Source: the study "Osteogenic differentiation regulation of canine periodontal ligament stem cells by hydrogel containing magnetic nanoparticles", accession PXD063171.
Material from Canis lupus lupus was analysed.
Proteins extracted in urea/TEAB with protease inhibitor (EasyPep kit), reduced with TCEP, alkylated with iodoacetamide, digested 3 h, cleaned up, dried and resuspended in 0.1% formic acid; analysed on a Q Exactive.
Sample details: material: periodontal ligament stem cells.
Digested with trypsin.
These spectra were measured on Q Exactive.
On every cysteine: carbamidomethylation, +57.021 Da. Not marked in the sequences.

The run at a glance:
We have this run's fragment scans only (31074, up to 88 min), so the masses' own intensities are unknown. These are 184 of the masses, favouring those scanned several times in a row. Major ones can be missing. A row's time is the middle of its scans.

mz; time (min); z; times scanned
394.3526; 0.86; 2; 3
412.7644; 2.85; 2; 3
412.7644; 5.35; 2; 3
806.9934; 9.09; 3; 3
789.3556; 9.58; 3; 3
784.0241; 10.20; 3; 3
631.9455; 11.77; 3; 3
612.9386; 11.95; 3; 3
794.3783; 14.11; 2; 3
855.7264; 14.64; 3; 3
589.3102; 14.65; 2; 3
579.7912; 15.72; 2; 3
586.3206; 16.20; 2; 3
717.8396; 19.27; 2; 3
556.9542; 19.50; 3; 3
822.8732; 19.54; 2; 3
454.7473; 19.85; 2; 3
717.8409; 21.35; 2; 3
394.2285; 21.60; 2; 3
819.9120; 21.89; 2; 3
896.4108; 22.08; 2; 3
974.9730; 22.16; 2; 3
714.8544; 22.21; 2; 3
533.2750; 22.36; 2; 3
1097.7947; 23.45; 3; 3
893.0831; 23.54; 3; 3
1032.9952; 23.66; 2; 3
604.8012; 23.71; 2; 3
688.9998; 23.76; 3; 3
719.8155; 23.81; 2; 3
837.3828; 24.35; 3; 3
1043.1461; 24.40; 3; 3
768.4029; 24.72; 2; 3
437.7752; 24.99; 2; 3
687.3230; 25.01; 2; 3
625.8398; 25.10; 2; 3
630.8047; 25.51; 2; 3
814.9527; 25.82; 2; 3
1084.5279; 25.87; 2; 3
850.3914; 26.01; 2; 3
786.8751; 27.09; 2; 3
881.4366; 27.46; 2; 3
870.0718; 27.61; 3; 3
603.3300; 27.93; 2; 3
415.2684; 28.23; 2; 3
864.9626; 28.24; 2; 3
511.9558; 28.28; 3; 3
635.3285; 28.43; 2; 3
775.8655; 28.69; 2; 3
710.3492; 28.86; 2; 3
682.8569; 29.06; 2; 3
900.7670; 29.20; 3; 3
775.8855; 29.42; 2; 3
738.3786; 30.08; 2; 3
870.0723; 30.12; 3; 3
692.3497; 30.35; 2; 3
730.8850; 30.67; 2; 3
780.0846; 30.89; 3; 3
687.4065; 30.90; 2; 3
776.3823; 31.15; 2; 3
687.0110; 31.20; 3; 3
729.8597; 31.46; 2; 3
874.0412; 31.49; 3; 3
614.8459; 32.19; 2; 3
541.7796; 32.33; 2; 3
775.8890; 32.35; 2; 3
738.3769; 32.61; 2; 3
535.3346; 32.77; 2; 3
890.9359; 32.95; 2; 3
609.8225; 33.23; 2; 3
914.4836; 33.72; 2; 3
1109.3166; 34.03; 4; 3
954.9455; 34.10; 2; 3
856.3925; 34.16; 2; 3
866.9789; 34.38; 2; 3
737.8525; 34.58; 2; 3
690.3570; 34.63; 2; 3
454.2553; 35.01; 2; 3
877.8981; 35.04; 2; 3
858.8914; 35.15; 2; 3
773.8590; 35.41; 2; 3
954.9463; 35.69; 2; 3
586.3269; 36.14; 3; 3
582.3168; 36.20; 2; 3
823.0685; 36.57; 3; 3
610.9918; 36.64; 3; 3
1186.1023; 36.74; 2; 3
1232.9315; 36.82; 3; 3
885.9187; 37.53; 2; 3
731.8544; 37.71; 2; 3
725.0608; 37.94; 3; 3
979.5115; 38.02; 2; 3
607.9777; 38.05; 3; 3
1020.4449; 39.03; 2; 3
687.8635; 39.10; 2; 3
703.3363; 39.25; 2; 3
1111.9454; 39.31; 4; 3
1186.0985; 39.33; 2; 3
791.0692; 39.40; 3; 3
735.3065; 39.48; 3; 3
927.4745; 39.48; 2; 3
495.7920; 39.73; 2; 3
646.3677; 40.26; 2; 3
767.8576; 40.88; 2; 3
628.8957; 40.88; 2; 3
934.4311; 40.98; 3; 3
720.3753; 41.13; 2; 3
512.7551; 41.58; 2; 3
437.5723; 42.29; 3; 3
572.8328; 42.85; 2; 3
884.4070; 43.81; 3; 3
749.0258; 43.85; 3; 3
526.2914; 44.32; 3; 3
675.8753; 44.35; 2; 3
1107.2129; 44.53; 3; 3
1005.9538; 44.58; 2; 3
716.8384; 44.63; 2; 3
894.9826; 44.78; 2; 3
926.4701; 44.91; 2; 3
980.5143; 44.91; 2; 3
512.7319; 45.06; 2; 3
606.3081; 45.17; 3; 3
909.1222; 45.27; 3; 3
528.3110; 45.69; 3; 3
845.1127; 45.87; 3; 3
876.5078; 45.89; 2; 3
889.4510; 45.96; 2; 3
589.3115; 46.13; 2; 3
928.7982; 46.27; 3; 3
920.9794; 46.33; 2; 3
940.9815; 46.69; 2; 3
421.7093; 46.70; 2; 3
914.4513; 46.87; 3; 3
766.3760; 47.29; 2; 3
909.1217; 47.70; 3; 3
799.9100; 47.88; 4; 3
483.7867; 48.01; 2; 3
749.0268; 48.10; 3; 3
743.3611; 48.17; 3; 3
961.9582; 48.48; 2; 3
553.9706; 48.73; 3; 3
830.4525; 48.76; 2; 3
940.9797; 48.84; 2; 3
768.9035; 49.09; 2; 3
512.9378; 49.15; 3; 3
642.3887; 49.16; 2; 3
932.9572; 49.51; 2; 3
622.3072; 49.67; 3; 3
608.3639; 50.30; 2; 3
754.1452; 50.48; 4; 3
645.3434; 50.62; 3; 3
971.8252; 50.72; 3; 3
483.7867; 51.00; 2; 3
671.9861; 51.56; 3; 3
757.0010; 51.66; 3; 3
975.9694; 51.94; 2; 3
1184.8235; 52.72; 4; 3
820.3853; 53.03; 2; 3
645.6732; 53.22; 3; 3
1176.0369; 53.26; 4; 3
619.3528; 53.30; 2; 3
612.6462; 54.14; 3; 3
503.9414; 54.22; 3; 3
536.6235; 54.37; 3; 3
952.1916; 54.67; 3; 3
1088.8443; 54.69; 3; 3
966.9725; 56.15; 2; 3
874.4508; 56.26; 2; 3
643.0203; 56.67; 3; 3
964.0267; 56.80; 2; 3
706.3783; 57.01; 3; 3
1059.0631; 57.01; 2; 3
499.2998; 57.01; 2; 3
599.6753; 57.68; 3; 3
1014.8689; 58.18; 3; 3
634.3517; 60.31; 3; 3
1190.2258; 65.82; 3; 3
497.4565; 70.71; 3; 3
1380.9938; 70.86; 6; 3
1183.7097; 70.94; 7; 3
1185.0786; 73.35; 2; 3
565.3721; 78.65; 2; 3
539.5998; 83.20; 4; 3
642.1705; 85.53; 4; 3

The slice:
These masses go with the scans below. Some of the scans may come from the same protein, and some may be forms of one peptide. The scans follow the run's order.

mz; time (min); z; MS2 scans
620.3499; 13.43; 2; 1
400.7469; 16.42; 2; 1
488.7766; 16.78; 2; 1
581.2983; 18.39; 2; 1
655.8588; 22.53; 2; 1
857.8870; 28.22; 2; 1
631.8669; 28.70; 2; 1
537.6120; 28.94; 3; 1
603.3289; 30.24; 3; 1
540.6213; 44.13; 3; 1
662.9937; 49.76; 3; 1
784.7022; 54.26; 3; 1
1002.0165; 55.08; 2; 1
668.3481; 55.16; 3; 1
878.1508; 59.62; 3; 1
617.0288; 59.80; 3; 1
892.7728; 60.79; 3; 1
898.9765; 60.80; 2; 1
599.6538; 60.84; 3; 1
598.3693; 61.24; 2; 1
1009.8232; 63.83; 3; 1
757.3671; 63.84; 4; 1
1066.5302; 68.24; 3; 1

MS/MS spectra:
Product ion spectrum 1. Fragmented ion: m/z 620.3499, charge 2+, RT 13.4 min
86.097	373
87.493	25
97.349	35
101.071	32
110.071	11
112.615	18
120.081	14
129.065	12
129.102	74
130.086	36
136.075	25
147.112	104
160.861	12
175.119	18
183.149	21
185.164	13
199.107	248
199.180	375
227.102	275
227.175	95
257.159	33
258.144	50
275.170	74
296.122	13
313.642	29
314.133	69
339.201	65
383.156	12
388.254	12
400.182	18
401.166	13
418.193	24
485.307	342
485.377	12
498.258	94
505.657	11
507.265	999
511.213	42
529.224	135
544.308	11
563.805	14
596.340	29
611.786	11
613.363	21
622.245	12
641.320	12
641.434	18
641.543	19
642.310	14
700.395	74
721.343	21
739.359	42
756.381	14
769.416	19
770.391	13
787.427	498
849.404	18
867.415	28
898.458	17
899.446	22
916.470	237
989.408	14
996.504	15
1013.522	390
Leading candidate: LLPESSQPLQK
Estimated probability: 99%
Not ruled out: -
Source protein: Thioredoxin-related transmembrane protein 1 (A0A8C0M778)
Marked peaks:
147.112 y1
275.170 y2
388.254 y3
485.307 y4
613.363 y5
700.395 y6
787.427 y7
916.470 y8
1013.522 y9
507.265 y9(2+)
563.805 y10(2+)
227.175 b2
129.102 y1-H2O
130.086 y1-NH3
257.159 y2-H2O
258.144 y2-NH3
596.340 y5-NH3
769.416 y7-H2O
898.458 y8-H2O
899.446 y8-NH3
996.504 y9-NH3
498.258 y9-H2O(2+)
199.180 a2
199.107 PE-CO internal
227.102 PE internal
296.122 PES-H2O internal
314.133 PES internal
339.201 QPL internal
400.182 SSQP internal
401.166 PESS internal
529.224 PESSQ internal
86.097 immonium L/I
101.071 immonium Q

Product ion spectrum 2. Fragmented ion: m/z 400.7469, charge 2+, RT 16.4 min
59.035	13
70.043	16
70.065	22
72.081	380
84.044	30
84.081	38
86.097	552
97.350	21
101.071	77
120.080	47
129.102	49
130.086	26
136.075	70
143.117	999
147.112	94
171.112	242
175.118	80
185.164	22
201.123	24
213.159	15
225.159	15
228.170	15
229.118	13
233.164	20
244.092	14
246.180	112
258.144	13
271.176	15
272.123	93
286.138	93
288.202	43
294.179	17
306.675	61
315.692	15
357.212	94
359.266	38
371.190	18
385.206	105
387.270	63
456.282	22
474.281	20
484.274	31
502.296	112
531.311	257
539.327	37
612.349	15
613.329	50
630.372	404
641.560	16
Leading candidate: GLVGDIVK
Estimated probability: 95%
Not ruled out: -
Source protein: Nucleoside diphosphate kinase B (NME2, Q50KA8)
Marked peaks:
147.112 y1
246.180 y2
359.266 y3
531.311 y5
315.692 y6(2+)
171.112 b2
129.102 y1-H2O
130.086 y1-NH3
228.170 y2-H2O
456.282 y4-H2O
143.117 a2
185.164 LV-CO internal
201.123 DI-CO internal
213.159 LV internal
229.118 DI internal
272.123 VGD internal
286.138 GDI internal
385.206 LVGD internal
72.081 immonium V
84.081 immonium K-NH3
86.097 immonium L/I

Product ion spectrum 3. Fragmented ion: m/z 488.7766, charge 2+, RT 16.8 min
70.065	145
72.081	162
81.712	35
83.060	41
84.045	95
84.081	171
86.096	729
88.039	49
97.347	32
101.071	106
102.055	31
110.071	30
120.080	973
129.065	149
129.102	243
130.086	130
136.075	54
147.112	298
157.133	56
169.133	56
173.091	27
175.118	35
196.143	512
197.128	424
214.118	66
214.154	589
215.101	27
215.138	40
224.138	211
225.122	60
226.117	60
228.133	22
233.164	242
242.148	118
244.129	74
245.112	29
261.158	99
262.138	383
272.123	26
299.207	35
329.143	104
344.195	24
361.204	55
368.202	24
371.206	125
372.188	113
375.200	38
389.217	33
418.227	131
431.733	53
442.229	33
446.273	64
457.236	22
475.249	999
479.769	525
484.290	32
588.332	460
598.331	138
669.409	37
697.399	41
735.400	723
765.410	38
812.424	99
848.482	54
Leading candidate: QIFLGGVDK
Estimated probability: 99%
Not ruled out: -
Source protein: ADP/ATP translocase (SLC25A5, A0A8C0NJF3)
Marked peaks:
147.112 y1
262.138 y2
361.204 y3
418.227 y4
475.249 y5
588.332 y6
735.400 y7
368.202 y7(2+)
848.482 y8
242.148 b2
389.217 b3
129.102 y1-H2O
130.086 y1-NH3
244.129 y2-H2O
245.112 y2-NH3
457.236 y5-H2O
224.138 b2-H2O
225.122 b2-NH3
371.206 b3-H2O
372.188 b3-NH3
484.290 b4-H2O
598.331 b6-H2O
697.399 b7-H2O
812.424 b8-H2O
101.071 a1
214.154 a2
479.769 p-H2O(2+)
214.118 GGV internal
215.101 VD internal
228.133 LGG internal
233.164 IF-CO internal
261.158 IF internal
272.123 GVD internal
329.143 GGVD internal
375.200 FLGG internal
72.081 immonium V
84.045 immonium Q-NH3
84.081 immonium K-NH3
86.096 immonium L/I
88.039 immonium D
120.080 immonium F

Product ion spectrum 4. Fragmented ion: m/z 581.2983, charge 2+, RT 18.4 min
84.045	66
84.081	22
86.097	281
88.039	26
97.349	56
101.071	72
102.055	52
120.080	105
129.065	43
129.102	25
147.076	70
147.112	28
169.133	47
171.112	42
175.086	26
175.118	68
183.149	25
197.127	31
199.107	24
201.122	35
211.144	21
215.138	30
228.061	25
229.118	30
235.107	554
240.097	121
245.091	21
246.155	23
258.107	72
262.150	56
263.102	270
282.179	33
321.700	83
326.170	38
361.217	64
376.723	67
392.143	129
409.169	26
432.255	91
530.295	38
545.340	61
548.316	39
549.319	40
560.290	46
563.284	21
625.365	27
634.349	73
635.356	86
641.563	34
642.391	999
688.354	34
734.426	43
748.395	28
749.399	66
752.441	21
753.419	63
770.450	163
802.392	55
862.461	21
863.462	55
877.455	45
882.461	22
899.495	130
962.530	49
Leading candidate: DFEQPLAVSR
Estimated probability: 99%
Not ruled out: -
Source protein: PDZ and LIM domain 1 (A0A8C0RG16)
Marked peaks:
175.118 y1
262.150 y2
361.217 y3
432.255 y4
545.340 y5
642.391 y6
321.700 y6(2+)
770.450 y7
899.495 y8
263.102 b2
392.143 b3
625.365 y6-NH3
752.441 y7-H2O
753.419 y7-NH3
376.723 y7-H2O(2+)
882.461 y8-NH3
245.091 b2-H2O
88.039 a1
235.107 a2
171.112 AV internal
183.149 PL-CO internal
211.144 PL internal
240.097 EQ-H2O internal
258.107 EQ internal
282.179 PLA internal
84.045 immonium E-H2O
86.097 immonium L/I
101.071 immonium Q
102.055 immonium E
120.080 immonium F

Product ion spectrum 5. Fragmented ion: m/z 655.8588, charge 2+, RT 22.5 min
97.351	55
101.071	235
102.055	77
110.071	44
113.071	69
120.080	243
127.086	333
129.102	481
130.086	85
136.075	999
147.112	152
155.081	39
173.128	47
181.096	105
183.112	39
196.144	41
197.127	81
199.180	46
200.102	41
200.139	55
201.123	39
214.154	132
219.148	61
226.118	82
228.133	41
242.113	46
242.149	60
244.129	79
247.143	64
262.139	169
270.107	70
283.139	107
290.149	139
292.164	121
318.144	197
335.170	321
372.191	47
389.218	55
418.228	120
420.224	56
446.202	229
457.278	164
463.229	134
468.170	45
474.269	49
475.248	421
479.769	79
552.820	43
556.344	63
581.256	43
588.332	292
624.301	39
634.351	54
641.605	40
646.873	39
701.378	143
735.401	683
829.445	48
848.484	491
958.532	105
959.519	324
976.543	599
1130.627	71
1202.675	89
Relative to scan 3, the neutral mass is about 334.16 Da heavier. Recurring here: scan 3's y1, y2, y4, y5, y6, y7 and y8.
Leading candidate: YK[Carbamyl]QIFLGGVDK
Estimated probability: 80%
Not ruled out: [Carbamyl]-YKQIFLGGVDK 5%
The site of the modification is ambiguous.
Source protein: ADP/ATP translocase (SLC25A5, A0A8C0NJF3)
Marked peaks under the best match:
147.112 y1
262.139 y2
418.228 y4
475.248 y5
588.332 y6
735.401 y7
848.484 y8
976.543 y9
335.170 b2
463.229 b3
129.102 y1-H2O
130.086 y1-NH3
244.129 y2-H2O
958.532 y9-H2O
959.519 y9-NH3
479.769 y9-H2O(2+)
1130.627 y10-NH3
318.144 b2-NH3
446.202 b3-NH3
214.154 QI-CO internal
228.133 LGG internal
242.149 QI internal
389.218 QIF internal
101.071 immonium Q
120.080 immonium F
136.075 immonium Y

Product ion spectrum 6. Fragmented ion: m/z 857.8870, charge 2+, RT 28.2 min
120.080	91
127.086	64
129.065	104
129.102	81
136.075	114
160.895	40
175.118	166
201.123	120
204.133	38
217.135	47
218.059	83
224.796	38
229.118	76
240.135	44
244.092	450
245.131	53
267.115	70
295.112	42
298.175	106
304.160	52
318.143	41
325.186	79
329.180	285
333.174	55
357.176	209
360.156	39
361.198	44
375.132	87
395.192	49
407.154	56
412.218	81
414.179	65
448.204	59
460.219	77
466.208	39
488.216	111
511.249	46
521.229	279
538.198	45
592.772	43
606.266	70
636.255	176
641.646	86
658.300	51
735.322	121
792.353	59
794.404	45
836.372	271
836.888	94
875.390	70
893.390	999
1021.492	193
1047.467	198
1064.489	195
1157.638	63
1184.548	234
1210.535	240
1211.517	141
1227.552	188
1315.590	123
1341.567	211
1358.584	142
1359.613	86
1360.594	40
Leading candidate: GADIMYK[Carbamyl]GTVDCWR
Estimated probability: 90%
Not ruled out: -
Source protein: a variant or close relative of ADP/ATP translocase (SLC25A5, A0A8C0NJF3)
Marked peaks:
175.118 y1
361.198 y2
521.229 y3
636.255 y4
735.322 y5
836.372 y6
893.390 y7
1064.489 y8
1227.552 y9
1358.584 y10
129.065 b2
244.092 b3
357.176 b4
488.216 b5
1047.467 y8-NH3
1210.535 y9-NH3
1341.567 y10-NH3
329.180 a4
460.219 a5
201.123 TV internal
217.135 IM-CO internal
229.118 DI internal
245.131 IM internal
267.115 MY-CO internal
295.112 MY internal
360.156 DIM internal
375.132 VDC internal
466.208 MYK[Carbamyl] internal
136.075 immonium Y

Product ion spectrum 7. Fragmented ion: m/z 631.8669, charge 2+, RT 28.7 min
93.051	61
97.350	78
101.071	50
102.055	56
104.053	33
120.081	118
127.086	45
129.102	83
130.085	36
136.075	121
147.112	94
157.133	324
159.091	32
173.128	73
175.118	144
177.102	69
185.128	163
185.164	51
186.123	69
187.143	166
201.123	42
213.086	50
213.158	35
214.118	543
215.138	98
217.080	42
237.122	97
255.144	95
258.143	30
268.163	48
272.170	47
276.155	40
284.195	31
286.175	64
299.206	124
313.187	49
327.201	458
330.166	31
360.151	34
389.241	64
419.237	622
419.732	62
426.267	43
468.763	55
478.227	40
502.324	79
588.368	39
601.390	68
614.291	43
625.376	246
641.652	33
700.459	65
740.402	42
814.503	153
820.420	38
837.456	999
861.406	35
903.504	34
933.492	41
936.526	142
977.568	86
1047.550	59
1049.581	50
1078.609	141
Leading candidate: AITYNVVLLEK
Estimated probability: 90%
Not ruled out: -
Source protein: Transmembrane protein 70 (TMEM70, A0A8P0NAL7)
Marked peaks:
147.112 y1
276.155 y2
389.241 y3
502.324 y4
601.390 y5
700.459 y6
814.503 y7
977.568 y8
1078.609 y9
185.128 b2
286.175 b3
129.102 y1-H2O
130.085 y1-NH3
258.143 y2-H2O
268.163 b3-H2O
157.133 a2
313.187 NVV internal
478.227 TYNV internal
102.055 immonium E
136.075 immonium Y

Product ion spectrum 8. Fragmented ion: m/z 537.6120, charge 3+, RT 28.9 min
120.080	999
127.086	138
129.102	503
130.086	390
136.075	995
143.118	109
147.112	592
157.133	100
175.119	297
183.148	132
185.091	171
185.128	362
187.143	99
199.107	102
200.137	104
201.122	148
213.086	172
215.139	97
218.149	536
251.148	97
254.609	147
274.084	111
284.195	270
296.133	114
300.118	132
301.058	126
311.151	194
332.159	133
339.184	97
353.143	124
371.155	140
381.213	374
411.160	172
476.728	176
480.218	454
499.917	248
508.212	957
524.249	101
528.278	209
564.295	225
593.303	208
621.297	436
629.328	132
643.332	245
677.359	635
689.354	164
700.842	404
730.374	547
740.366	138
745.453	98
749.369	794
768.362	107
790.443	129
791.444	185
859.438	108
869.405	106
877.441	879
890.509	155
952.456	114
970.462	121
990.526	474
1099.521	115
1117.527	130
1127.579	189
Leading candidate: IPDSAHIFTTFYAK
Estimated probability: 99%
Not ruled out: -
Source protein: Transmembrane protein 70 (TMEM70, A0A8P0NAL7)
Marked peaks:
147.112 y1
218.149 y2
381.213 y3
528.278 y4
629.328 y5
730.374 y6
877.441 y7
990.526 y8
1127.579 y9
564.295 y9(2+)
643.332 y11(2+)
700.842 y12(2+)
749.369 y13(2+)
499.917 y13(3+)
621.297 b6
311.151 b6(2+)
129.102 y1-H2O
130.086 y1-NH3
200.137 y2-H2O
201.122 y2-NH3
859.438 y7-H2O
740.366 y13-H2O(2+)
183.148 a2
593.303 a6
185.091 PD-CO internal
213.086 PD internal
251.148 HI internal
296.133 SAH internal
300.118 PDS internal
371.155 PDSA internal
411.160 DSAH internal
508.212 PDSAH internal
120.080 immonium F
136.075 immonium Y

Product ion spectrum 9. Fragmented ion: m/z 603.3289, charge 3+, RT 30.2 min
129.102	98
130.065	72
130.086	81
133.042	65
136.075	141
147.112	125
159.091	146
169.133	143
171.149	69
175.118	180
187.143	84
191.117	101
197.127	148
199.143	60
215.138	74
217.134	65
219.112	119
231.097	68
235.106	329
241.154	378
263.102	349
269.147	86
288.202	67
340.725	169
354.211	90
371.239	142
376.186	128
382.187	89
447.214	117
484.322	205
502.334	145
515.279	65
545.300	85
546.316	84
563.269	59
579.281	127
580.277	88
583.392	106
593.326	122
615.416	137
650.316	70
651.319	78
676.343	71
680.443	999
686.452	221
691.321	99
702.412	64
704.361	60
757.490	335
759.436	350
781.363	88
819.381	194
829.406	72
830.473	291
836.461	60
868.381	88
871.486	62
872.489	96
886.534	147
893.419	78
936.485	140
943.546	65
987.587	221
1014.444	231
Leading candidate: MLHLCSSQGLPVLPVR isolated at M+1
Estimated probability: 90%
Not ruled out: -
Source protein: Prosaposin (A0A8C0N508)
Marked peaks:
175.118 y1
371.239 y3
484.322 y4
583.392 y5
680.443 y6
340.725 y6(2+)
382.187 b3
1014.444 b9
354.211 y3-NH3
217.134 a2
133.042 immonium C(cam)

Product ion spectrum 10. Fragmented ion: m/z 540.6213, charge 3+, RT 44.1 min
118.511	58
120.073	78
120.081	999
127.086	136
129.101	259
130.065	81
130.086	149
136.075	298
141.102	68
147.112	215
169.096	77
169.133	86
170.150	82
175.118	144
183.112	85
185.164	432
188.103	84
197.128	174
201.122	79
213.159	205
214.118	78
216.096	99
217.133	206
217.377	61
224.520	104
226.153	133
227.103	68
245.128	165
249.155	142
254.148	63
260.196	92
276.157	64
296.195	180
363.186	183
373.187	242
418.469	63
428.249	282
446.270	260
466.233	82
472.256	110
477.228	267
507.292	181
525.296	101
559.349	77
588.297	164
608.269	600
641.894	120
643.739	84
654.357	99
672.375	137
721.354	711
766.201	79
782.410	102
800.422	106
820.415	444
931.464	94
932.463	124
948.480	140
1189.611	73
Leading candidate: IVNTPFQVLMNSEK
Estimated probability: 99%
Not ruled out: -
Source protein: Transmembrane 9 superfamily member (TM9SF4, A0A8C0TMC3)
Marked peaks:
147.112 y1
276.157 y2
363.186 y3
477.228 y4
608.269 y5
721.354 y6
820.415 y7
948.480 y8
213.159 b2
428.249 b4
525.296 b5
672.375 b6
800.422 b7
129.101 y1-H2O
130.086 y1-NH3
931.464 y8-NH3
466.233 y8-NH3(2+)
588.297 y10-NH3(2+)
507.292 b5-H2O
654.357 b6-H2O
782.410 b7-H2O
185.164 a2
188.103 NT-CO internal
214.118 VN internal
216.096 NT internal
217.133 PF-CO internal
245.128 PF internal
373.187 PFQ internal
472.256 PFQV internal
120.081 immonium F

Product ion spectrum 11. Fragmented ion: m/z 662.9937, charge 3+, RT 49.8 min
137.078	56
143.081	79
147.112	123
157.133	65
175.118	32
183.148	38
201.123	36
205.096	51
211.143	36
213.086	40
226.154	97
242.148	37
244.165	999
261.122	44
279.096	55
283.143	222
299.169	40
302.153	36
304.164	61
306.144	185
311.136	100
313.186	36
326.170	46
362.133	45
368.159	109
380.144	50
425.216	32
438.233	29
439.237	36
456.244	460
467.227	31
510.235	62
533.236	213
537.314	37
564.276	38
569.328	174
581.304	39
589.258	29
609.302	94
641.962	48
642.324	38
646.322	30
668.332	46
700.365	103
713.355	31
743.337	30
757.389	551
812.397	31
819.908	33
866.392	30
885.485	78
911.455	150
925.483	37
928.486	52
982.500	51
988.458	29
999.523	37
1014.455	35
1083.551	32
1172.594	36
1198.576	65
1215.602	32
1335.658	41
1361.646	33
Leading candidate: AAYFGVYDTAK[Carbamyl]GMLPDPK
Estimated probability: 90%
Not ruled out: -
Source protein: a variant or close relative of ADP/ATP translocase (SLC25A5, A0A8C0NJF3)
Marked peaks:
147.112 y1
244.165 y2
456.244 y4
569.328 y5
700.365 y6
757.389 y7
928.486 y8
999.523 y9
1215.602 y11
143.081 b2
306.144 b3
510.235 b5
609.302 b6
226.154 y2-H2O
438.233 y4-H2O
911.455 y8-NH3
982.500 y9-NH3
1083.551 y10-NH3
1198.576 y11-NH3
1361.646 y12-NH3
581.304 a6
183.148 LP-CO internal
205.096 FG internal
211.143 LP internal
213.086 PD internal
279.096 YD internal
283.143 YF-CO internal
302.153 GML internal
304.164 FGV internal
311.136 YF internal
326.170 LPD internal
362.133 YDT-H2O internal
368.159 YFG internal
380.144 YDT internal
467.227 YFGV internal

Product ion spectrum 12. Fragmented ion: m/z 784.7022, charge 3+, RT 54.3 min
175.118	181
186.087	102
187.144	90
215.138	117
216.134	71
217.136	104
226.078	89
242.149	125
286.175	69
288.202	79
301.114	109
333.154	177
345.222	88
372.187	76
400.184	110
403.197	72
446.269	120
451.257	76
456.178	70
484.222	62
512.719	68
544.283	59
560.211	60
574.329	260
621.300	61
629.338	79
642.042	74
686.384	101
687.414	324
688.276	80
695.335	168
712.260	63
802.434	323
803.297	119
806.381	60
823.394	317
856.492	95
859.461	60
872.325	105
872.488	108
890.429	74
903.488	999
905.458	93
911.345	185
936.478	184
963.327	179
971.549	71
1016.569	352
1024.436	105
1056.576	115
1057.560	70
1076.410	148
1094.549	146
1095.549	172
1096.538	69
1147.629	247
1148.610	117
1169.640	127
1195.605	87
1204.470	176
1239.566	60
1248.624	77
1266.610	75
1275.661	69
Leading candidate: AGGDVCQDCIQMITDIQTAVR isolated at M+1
Estimated probability: 99%
Not ruled out: -
Source protein: Prosaposin (A0A8C0N508)
Marked peaks:
175.118 y1
345.222 y3
446.269 y4
574.329 y5
687.414 y6
802.434 y7
903.488 y8
1016.569 y9
1275.661 y11
186.087 b3
301.114 b4
400.184 b5
560.211 b6
688.276 b7
803.297 b8
963.327 b9
1076.410 b10
1204.470 b11
629.338 y11-H2O(2+)
372.187 a5
187.144 IT-CO internal
215.138 IT internal
242.149 IQ internal

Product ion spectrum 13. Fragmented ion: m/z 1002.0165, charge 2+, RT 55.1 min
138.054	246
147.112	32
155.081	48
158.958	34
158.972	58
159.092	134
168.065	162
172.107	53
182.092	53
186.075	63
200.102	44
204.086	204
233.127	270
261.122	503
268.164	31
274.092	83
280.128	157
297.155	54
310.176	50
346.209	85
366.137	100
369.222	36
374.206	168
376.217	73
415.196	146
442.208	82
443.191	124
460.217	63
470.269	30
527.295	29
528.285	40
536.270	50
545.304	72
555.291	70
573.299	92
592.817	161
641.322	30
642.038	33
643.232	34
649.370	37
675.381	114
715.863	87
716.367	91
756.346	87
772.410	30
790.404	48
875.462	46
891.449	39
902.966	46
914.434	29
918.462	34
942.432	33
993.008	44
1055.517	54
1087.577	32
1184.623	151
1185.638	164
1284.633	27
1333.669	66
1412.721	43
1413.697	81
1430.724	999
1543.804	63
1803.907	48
Leading candidate: QAPYIPSTNLQDWLTQK
Estimated probability: 99%
Not ruled out: -
Source protein: Nuclear receptor coactivator 4 (NCOA4, A0A8C0RPM4)
Marked peaks:
147.112 y1
376.217 y3
675.381 y5
790.404 y6
918.462 y7
1333.669 y11
1430.724 y12
715.863 y12(2+)
1543.804 y13
772.410 y13(2+)
1803.907 y15
200.102 b2
297.155 b3
460.217 b4
573.299 b5
1412.721 y12-H2O
1413.697 y12-NH3
182.092 b2-H2O
280.128 b3-NH3
442.208 b4-H2O
443.191 b4-NH3
555.291 b5-H2O
172.107 a2
545.304 a5
993.008 p-H2O(2+)
233.127 PY-CO internal
261.122 PY internal
374.206 PYI internal
415.196 DWL internal
641.322 PSTNLQ internal
159.092 immonium W
716.367 y12(2+) M+1

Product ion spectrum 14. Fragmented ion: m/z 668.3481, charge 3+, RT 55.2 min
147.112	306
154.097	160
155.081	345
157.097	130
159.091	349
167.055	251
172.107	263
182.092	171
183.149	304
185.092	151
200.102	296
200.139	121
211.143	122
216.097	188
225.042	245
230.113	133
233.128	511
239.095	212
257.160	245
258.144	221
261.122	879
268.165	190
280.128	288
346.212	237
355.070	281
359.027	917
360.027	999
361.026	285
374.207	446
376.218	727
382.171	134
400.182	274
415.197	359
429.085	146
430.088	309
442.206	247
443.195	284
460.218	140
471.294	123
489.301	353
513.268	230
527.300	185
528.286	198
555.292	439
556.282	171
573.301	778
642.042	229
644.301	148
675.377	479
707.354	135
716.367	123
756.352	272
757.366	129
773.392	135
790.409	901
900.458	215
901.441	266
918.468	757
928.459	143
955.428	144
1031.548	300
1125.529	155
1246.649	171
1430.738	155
The same neutral mass as scan 13, in a different charge state and at about the same time. The peaks in common include that scan's b2, b4, b5, y1, y3, y5, y6 and y7.
Leading candidate: QAPYIPSTNLQDWLTQK
Estimated probability: 99%
Not ruled out: -
Source protein: Nuclear receptor coactivator 4 (NCOA4, A0A8C0RPM4)
Marked peaks:
147.112 y1
376.218 y3
489.301 y4
675.377 y5
790.409 y6
918.468 y7
1031.548 y8
1246.649 y10
200.102 b2
460.218 b4
573.301 b5
257.160 y2-H2O
258.144 y2-NH3
471.294 y4-H2O
900.458 y7-H2O
901.441 y7-NH3
707.354 y12-NH3(2+)
182.092 b2-H2O
280.128 b3-NH3
442.206 b4-H2O
443.195 b4-NH3
555.292 b5-H2O
172.107 a2
157.097 PS-CO internal
183.149 IP-CO internal
185.092 PS internal
211.143 IP internal
216.097 TN internal
230.113 TQ internal
233.128 PY-CO internal
261.122 PY internal
374.207 PYI internal
400.182 PSTN internal
415.197 DWL internal
513.268 PSTNL internal
159.091 immonium W

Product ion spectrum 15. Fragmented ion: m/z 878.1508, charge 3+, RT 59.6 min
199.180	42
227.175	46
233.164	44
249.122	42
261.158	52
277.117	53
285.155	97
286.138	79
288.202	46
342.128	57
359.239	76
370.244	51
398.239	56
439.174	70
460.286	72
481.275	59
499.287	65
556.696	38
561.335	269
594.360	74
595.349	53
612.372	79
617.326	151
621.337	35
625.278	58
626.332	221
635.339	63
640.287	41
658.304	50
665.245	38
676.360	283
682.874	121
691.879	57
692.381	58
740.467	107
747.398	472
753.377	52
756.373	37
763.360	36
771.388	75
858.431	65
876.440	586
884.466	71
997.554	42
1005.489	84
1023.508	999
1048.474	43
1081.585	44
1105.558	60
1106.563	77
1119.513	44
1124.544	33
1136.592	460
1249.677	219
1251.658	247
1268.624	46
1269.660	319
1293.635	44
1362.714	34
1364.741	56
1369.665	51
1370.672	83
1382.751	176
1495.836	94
Leading candidate: LGNLTLKPEDSTILLFEADTTALR isolated at M+1
Estimated probability: 99%
Not ruled out: -
Source protein: Nuclear receptor coactivator 4 (NCOA4, A0A8C0RPM4)
Marked peaks:
288.202 y2
359.239 y3
460.286 y4
561.335 y5
676.360 y6
747.398 y7
876.440 y8
1023.508 y9
1136.592 y10
1249.677 y11
285.155 b3
398.239 b4
499.287 b5
612.372 b6
740.467 b7
1081.585 b10
1269.660 b12
635.339 b12(2+)
1382.751 b13
691.879 b13(2+)
1495.836 b14
858.431 y8-H2O
1005.489 y9-H2O
481.275 b5-H2O
594.360 b6-H2O
595.349 b6-NH3
1251.658 b12-H2O
626.332 b12-H2O(2+)
1364.741 b13-H2O
682.874 b13-H2O(2+)
370.244 a4
199.180 IL-CO internal
227.175 IL internal
233.164 LF-CO internal
249.122 FE-CO internal
261.158 LF internal
277.117 FE internal
342.128 PED internal
692.381 b13(2+) M+1

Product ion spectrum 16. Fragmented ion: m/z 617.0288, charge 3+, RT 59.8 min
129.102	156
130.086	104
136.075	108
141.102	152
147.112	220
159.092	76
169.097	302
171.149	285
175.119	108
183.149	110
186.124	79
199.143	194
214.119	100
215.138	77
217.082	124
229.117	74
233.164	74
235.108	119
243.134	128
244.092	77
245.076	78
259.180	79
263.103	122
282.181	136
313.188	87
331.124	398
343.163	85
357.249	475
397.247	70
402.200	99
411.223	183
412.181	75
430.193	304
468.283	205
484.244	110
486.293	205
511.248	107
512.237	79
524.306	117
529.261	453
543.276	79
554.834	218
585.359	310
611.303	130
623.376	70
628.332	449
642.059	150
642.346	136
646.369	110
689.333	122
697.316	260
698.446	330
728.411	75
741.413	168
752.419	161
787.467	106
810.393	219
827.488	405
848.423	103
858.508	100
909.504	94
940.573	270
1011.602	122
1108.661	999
Leading candidate: VVSENVIPALELVEPIK
Estimated probability: 99%
Not ruled out: -
Source protein: Prosaposin (A0A8C0N508)
Marked peaks:
147.112 y1
357.249 y3
486.293 y4
585.359 y5
698.446 y6
827.488 y7
940.573 y8
1011.602 y9
1108.661 y10
554.834 y10(2+)
199.143 b2
529.261 b5
628.332 b6
741.413 b7
909.504 b9
129.102 y1-H2O
130.086 y1-NH3
468.283 y4-H2O
511.248 b5-H2O
512.237 b5-NH3
611.303 b6-NH3
171.149 a2
141.102 PA-CO internal
169.097 PA internal
186.124 NV-CO internal
214.119 NV internal
215.138 LE-CO internal
217.082 SE internal
229.117 VE internal
243.134 LE internal
244.092 EN internal
282.181 IPA internal
331.124 SEN internal
343.163 ENV internal
411.223 PALE internal
430.193 VSEN internal
524.306 PALEL internal
623.376 PALELV internal

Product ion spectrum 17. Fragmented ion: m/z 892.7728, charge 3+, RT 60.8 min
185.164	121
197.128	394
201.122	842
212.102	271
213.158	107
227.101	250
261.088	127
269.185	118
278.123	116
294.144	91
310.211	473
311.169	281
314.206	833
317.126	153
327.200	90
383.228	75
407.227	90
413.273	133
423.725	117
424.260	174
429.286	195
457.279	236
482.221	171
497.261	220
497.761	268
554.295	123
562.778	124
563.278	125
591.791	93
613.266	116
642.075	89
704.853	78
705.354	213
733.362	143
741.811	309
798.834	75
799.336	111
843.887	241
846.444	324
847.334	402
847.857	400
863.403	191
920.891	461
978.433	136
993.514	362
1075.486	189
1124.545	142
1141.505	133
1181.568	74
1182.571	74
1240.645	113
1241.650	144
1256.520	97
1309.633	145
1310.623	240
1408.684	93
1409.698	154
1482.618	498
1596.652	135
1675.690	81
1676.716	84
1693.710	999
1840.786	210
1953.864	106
Leading candidate: SLLVNPVLFPNPEDYDHLMGYDK
Estimated probability: 99%
Not ruled out: -
Source protein: Transmembrane protein 70 (TMEM70, A0A8P0NAL7)
Marked peaks:
482.221 y4
613.266 y5
863.403 y7
978.433 y8
1141.505 y9
1256.520 y10
1482.618 y12
741.811 y12(2+)
1596.652 y13
798.834 y13(2+)
1693.710 y14
1840.786 y15
920.891 y15(2+)
1953.864 y16
1075.486 y18(2+)
201.122 b2
314.206 b3
413.273 b4
1675.690 y14-H2O
185.164 LV-CO internal
197.128 PV internal
212.102 NP internal
213.158 LV internal
227.101 PE internal
310.211 PVL internal
311.169 VNP internal
327.200 LVN internal
457.279 PVLF internal
799.336 y13(2+) M+1

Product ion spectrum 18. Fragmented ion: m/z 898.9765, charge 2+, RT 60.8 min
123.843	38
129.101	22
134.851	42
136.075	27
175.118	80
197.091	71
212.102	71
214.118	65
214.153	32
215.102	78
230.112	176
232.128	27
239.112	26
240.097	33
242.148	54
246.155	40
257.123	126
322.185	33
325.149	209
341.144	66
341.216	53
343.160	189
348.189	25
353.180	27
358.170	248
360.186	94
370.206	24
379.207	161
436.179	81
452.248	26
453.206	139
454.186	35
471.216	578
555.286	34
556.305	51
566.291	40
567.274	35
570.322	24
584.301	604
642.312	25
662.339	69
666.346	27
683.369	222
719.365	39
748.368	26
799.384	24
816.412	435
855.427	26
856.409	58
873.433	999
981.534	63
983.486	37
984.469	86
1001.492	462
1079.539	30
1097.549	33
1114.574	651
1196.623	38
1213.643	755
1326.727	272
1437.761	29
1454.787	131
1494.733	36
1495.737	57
Leading candidate: [Acetyl]-ATQQIVLQGPGPWGFR
Estimated probability: 99%
Not ruled out: -
Source protein: PDZ and LIM domain 1 (A0A8C0RG16)
Marked peaks:
175.118 y1
322.185 y2
379.207 y3
662.339 y5
719.365 y6
816.412 y7
873.433 y8
1001.492 y9
1114.574 y10
1213.643 y11
1326.727 y12
1454.787 y13
215.102 b2
343.160 b3
471.216 b4
584.301 b5
683.369 b6
981.534 b9
799.384 y7-NH3
856.409 y8-NH3
984.469 y9-NH3
1097.549 y10-NH3
1196.623 y11-NH3
1437.761 y13-NH3
197.091 b2-H2O
325.149 b3-H2O
453.206 b4-H2O
566.291 b5-H2O
567.274 b5-NH3
666.346 b6-NH3
556.305 a5
212.102 GPG internal
214.153 QI-CO internal
230.112 TQ internal
242.148 QI internal
257.123 QQ internal
341.216 QIV internal
358.170 TQQ internal
370.206 QQI internal

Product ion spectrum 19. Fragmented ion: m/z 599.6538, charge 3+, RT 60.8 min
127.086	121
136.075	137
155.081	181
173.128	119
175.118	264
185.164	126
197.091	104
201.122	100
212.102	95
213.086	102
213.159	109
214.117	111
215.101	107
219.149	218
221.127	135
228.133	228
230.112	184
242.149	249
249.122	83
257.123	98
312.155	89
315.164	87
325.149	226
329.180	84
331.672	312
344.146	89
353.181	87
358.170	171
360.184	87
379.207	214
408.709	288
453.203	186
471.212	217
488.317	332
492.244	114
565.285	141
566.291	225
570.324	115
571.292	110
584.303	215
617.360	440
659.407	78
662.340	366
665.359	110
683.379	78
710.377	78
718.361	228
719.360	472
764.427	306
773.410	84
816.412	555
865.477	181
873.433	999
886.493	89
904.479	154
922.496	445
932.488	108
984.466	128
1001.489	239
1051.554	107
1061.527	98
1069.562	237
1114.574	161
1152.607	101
The same neutral mass as scan 18, in a different charge state and at about the same time. The peaks in common include scan 18's y1, y3, y5, y6, y7, y8, y9 and y10.
Leading candidate: [Acetyl]-ATQQIVLQGPGPWGFR
Estimated probability: 99%
Not ruled out: -
Source protein: PDZ and LIM domain 1 (A0A8C0RG16)
Marked peaks:
175.118 y1
379.207 y3
565.285 y4
662.340 y5
331.672 y5(2+)
719.360 y6
360.184 y6(2+)
816.412 y7
408.709 y7(2+)
873.433 y8
1001.489 y9
1114.574 y10
215.101 b2
471.212 b4
584.303 b5
984.466 y9-NH3
197.091 b2-H2O
325.149 b3-H2O
453.203 b4-H2O
566.291 b5-H2O
665.359 b6-H2O
315.164 a3
127.086 GP-CO internal
155.081 GP internal
185.164 IV-CO internal
212.102 GPG internal
213.159 IV internal
230.112 TQ internal
242.149 QI internal
257.123 QQ internal
358.170 TQQ internal

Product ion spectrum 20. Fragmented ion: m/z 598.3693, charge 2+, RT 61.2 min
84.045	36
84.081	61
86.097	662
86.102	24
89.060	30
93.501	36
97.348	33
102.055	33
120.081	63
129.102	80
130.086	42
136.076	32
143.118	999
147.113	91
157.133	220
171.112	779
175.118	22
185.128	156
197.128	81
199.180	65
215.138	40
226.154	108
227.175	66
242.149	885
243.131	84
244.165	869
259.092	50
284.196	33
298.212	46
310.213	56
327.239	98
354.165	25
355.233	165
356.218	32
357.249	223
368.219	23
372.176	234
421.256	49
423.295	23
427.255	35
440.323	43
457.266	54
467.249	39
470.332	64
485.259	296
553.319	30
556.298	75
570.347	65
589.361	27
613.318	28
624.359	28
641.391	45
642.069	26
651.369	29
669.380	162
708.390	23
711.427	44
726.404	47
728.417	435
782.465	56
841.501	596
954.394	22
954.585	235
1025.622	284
Leading candidate: GIALLEELLPK
Estimated probability: 99%
Not ruled out: -
Source protein: Mitochondrial fission 1 protein (FIS1, A0A8I3MWT1)
Marked peaks:
147.113 y1
244.165 y2
357.249 y3
470.332 y4
728.417 y6
841.501 y7
421.256 y7(2+)
954.585 y8
1025.622 y9
171.112 b2
242.149 b3
355.233 b4
726.404 b7
129.102 y1-H2O
130.086 y1-NH3
226.154 y2-H2O
708.390 b7-H2O
143.118 a2
327.239 a4
589.361 p-H2O(2+)
157.133 IA-CO internal
185.128 IA internal
199.180 LL-CO internal
215.138 LE-CO internal
227.175 LL internal
243.131 LE internal
259.092 EE internal
298.212 IAL internal
354.165 LEE-H2O internal
356.218 LLE internal
372.176 LEE internal
427.255 ALLE internal
485.259 LLEE internal
84.045 immonium E-H2O
84.081 immonium K-NH3
86.097 immonium L/I
102.055 immonium E

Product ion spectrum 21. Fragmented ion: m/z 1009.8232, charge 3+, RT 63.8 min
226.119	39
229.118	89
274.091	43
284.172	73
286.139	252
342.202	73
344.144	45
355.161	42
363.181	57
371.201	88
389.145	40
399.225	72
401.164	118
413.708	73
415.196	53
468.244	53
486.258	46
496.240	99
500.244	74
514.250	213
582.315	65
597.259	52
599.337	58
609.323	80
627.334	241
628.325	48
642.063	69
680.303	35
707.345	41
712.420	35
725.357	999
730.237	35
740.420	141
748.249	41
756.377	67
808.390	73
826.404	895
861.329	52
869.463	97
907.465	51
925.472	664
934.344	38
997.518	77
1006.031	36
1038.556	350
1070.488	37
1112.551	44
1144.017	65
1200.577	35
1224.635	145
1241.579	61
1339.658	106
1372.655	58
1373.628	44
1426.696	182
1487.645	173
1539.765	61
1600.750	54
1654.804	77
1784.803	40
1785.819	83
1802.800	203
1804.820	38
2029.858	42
Leading candidate: IGDLDLLEQDEMDLSDWLVTPQESHK isolated at M+1
Estimated probability: 90%
Not ruled out: -
Source protein: Nuclear receptor coactivator 4 (NCOA4, A0A8C0RPM4)
Marked peaks:
284.172 y2
371.201 y3
500.244 y4
725.357 y6
363.181 y6(2+)
826.404 y7
413.708 y7(2+)
925.472 y8
1038.556 y9
1224.635 y10
1339.658 y11
1426.696 y12
1539.765 y13
1654.804 y14
1785.819 y15
1144.017 y19(2+)
1200.577 y20(2+)
286.139 b3
399.225 b4
514.250 b5
627.334 b6
740.420 b7
869.463 b8
997.518 b9
1112.551 b10
1241.579 b11
1487.645 b13
1600.750 b14
1802.800 b16
707.345 y6-H2O
808.390 y7-H2O
907.465 y8-H2O
1070.488 y18-H2O(2+)
496.240 b5-H2O
609.323 b6-H2O
1784.803 b16-H2O
486.258 a5
599.337 a6
712.420 a7
226.119 PQ internal
229.118 DL internal
342.202 LDL internal
344.144 DLD internal
355.161 PQE internal
389.145 SDW internal
401.164 GDLD internal
415.196 DWL internal

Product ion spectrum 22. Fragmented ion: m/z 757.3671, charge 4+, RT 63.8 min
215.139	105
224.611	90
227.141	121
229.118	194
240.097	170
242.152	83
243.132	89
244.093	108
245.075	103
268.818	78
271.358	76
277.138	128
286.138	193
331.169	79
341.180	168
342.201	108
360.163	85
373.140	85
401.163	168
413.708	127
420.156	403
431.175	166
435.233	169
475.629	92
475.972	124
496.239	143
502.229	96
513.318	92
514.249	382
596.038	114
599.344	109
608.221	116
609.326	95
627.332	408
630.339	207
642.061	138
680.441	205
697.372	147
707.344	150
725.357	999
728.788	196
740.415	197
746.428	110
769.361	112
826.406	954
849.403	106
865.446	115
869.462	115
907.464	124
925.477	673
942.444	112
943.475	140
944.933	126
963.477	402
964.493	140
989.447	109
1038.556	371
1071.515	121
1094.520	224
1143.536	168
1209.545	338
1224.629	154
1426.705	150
Leading candidate: IGDLDLLEQDEMDLSDWLVTPQESHK
Estimated probability: 90%
Not ruled out: -
Source protein: Nuclear receptor coactivator 4 (NCOA4, A0A8C0RPM4)
Marked peaks:
725.357 y6
826.406 y7
413.708 y7(2+)
925.477 y8
1038.556 y9
1224.629 y10
1426.705 y12
286.138 b3
514.249 b5
627.332 b6
740.415 b7
869.462 b8
707.344 y6-H2O
907.464 y8-H2O
496.239 b5-H2O
609.326 b6-H2O
1094.520 b10-H2O
599.344 a6
215.139 LE-CO internal
229.118 DL internal
243.132 LE internal
244.093 QD internal
245.075 DE internal
342.201 LDL internal
431.175 DLSD internal
502.229 LSDW internal

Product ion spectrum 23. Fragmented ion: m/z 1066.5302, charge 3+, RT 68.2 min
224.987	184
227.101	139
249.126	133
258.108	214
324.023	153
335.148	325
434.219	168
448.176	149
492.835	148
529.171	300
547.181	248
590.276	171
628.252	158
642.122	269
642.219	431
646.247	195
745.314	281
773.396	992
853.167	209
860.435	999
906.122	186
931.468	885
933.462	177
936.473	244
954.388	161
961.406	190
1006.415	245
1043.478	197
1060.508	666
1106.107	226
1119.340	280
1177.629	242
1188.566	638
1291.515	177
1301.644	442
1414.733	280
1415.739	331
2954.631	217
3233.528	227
Leading candidate: ECQEVVDTYGSSILSILLQEASPELVCR isolated at M+2
Estimated probability: 90%
Not ruled out: -
Source protein: Prosaposin (A0A8C0N508)
Marked peaks:
335.148 y2
434.219 y3
773.396 y6
860.435 y7
931.468 y8
1060.508 y9
1188.566 y10
1301.644 y11
1414.733 y12
547.181 b4
646.247 b5
745.314 b6
961.406 b8
1043.478 y9-NH3
529.171 b4-H2O
227.101 PE internal
258.108 QE internal
1415.739 y12 M+1

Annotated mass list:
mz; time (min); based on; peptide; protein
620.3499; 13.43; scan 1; LLPESSQPLQK; Thioredoxin-related transmembrane protein 1 (A0A8C0M778)
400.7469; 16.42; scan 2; GLVGDIVK; NME2
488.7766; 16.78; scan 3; QIFLGGVDK; SLC25A5
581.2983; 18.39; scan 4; DFEQPLAVSR; PDZ and LIM domain 1 (A0A8C0RG16)
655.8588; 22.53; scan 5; YK[Carbamyl]QIFLGGVDK (site uncertain); SLC25A5
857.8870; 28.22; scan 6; GADIMYK[Carbamyl]GTVDCWR; a variant or close relative of SLC25A5
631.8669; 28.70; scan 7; AITYNVVLLEK; TMEM70
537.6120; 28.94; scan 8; IPDSAHIFTTFYAK; TMEM70
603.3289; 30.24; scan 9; MLHLCSSQGLPVLPVR isolated at M+1; Prosaposin (A0A8C0N508)
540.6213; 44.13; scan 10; IVNTPFQVLMNSEK; TM9SF4
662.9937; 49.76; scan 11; AAYFGVYDTAK[Carbamyl]GMLPDPK; a variant or close relative of SLC25A5
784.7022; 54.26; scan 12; AGGDVCQDCIQMITDIQTAVR isolated at M+1; Prosaposin (A0A8C0N508)
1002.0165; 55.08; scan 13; QAPYIPSTNLQDWLTQK; NCOA4
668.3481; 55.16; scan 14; QAPYIPSTNLQDWLTQK; NCOA4
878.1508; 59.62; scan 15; LGNLTLKPEDSTILLFEADTTALR isolated at M+1; NCOA4
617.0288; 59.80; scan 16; VVSENVIPALELVEPIK; Prosaposin (A0A8C0N508)
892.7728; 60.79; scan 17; SLLVNPVLFPNPEDYDHLMGYDK; TMEM70
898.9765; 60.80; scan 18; [Acetyl]-ATQQIVLQGPGPWGFR; PDZ and LIM domain 1 (A0A8C0RG16)
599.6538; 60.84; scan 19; [Acetyl]-ATQQIVLQGPGPWGFR; PDZ and LIM domain 1 (A0A8C0RG16)
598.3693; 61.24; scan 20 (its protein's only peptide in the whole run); GIALLEELLPK; FIS1 (rests on one peptide)
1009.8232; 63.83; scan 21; IGDLDLLEQDEMDLSDWLVTPQESHK isolated at M+1; NCOA4
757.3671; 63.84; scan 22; IGDLDLLEQDEMDLSDWLVTPQESHK; NCOA4
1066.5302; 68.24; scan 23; ECQEVVDTYGSSILSILLQEASPELVCR isolated at M+2; Prosaposin (A0A8C0N508)

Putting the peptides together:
- Scans 3, 5, 6 and 11: 4 peptides of ADP/ATP translocase (SLC25A5, A0A8C0NJF3) or of its close relatives.
- Scans 4, 18 and 19: 2 peptides of PDZ and LIM domain 1 (A0A8C0RG16). These scans cover residues 131-146 and 152-161 of its 458 residues.
- Scans 7, 8 and 17: 3 peptides of Transmembrane protein 70 (TMEM70, A0A8P0NAL7). These scans cover residues 230-240, 251-264 and 267-289 of its 308 residues.
- Scans 9, 12, 16 and 23: 4 peptides of Prosaposin (A0A8C0N508). These scans cover residues 193-213, 290-306 and 359-402 of its 527 residues.
- Scans 13, 14, 15, 21 and 22: 3 peptides of Nuclear receptor coactivator 4 (NCOA4, A0A8C0RPM4). These scans cover residues 156-179, 247-263 and 326-351 of its 657 residues.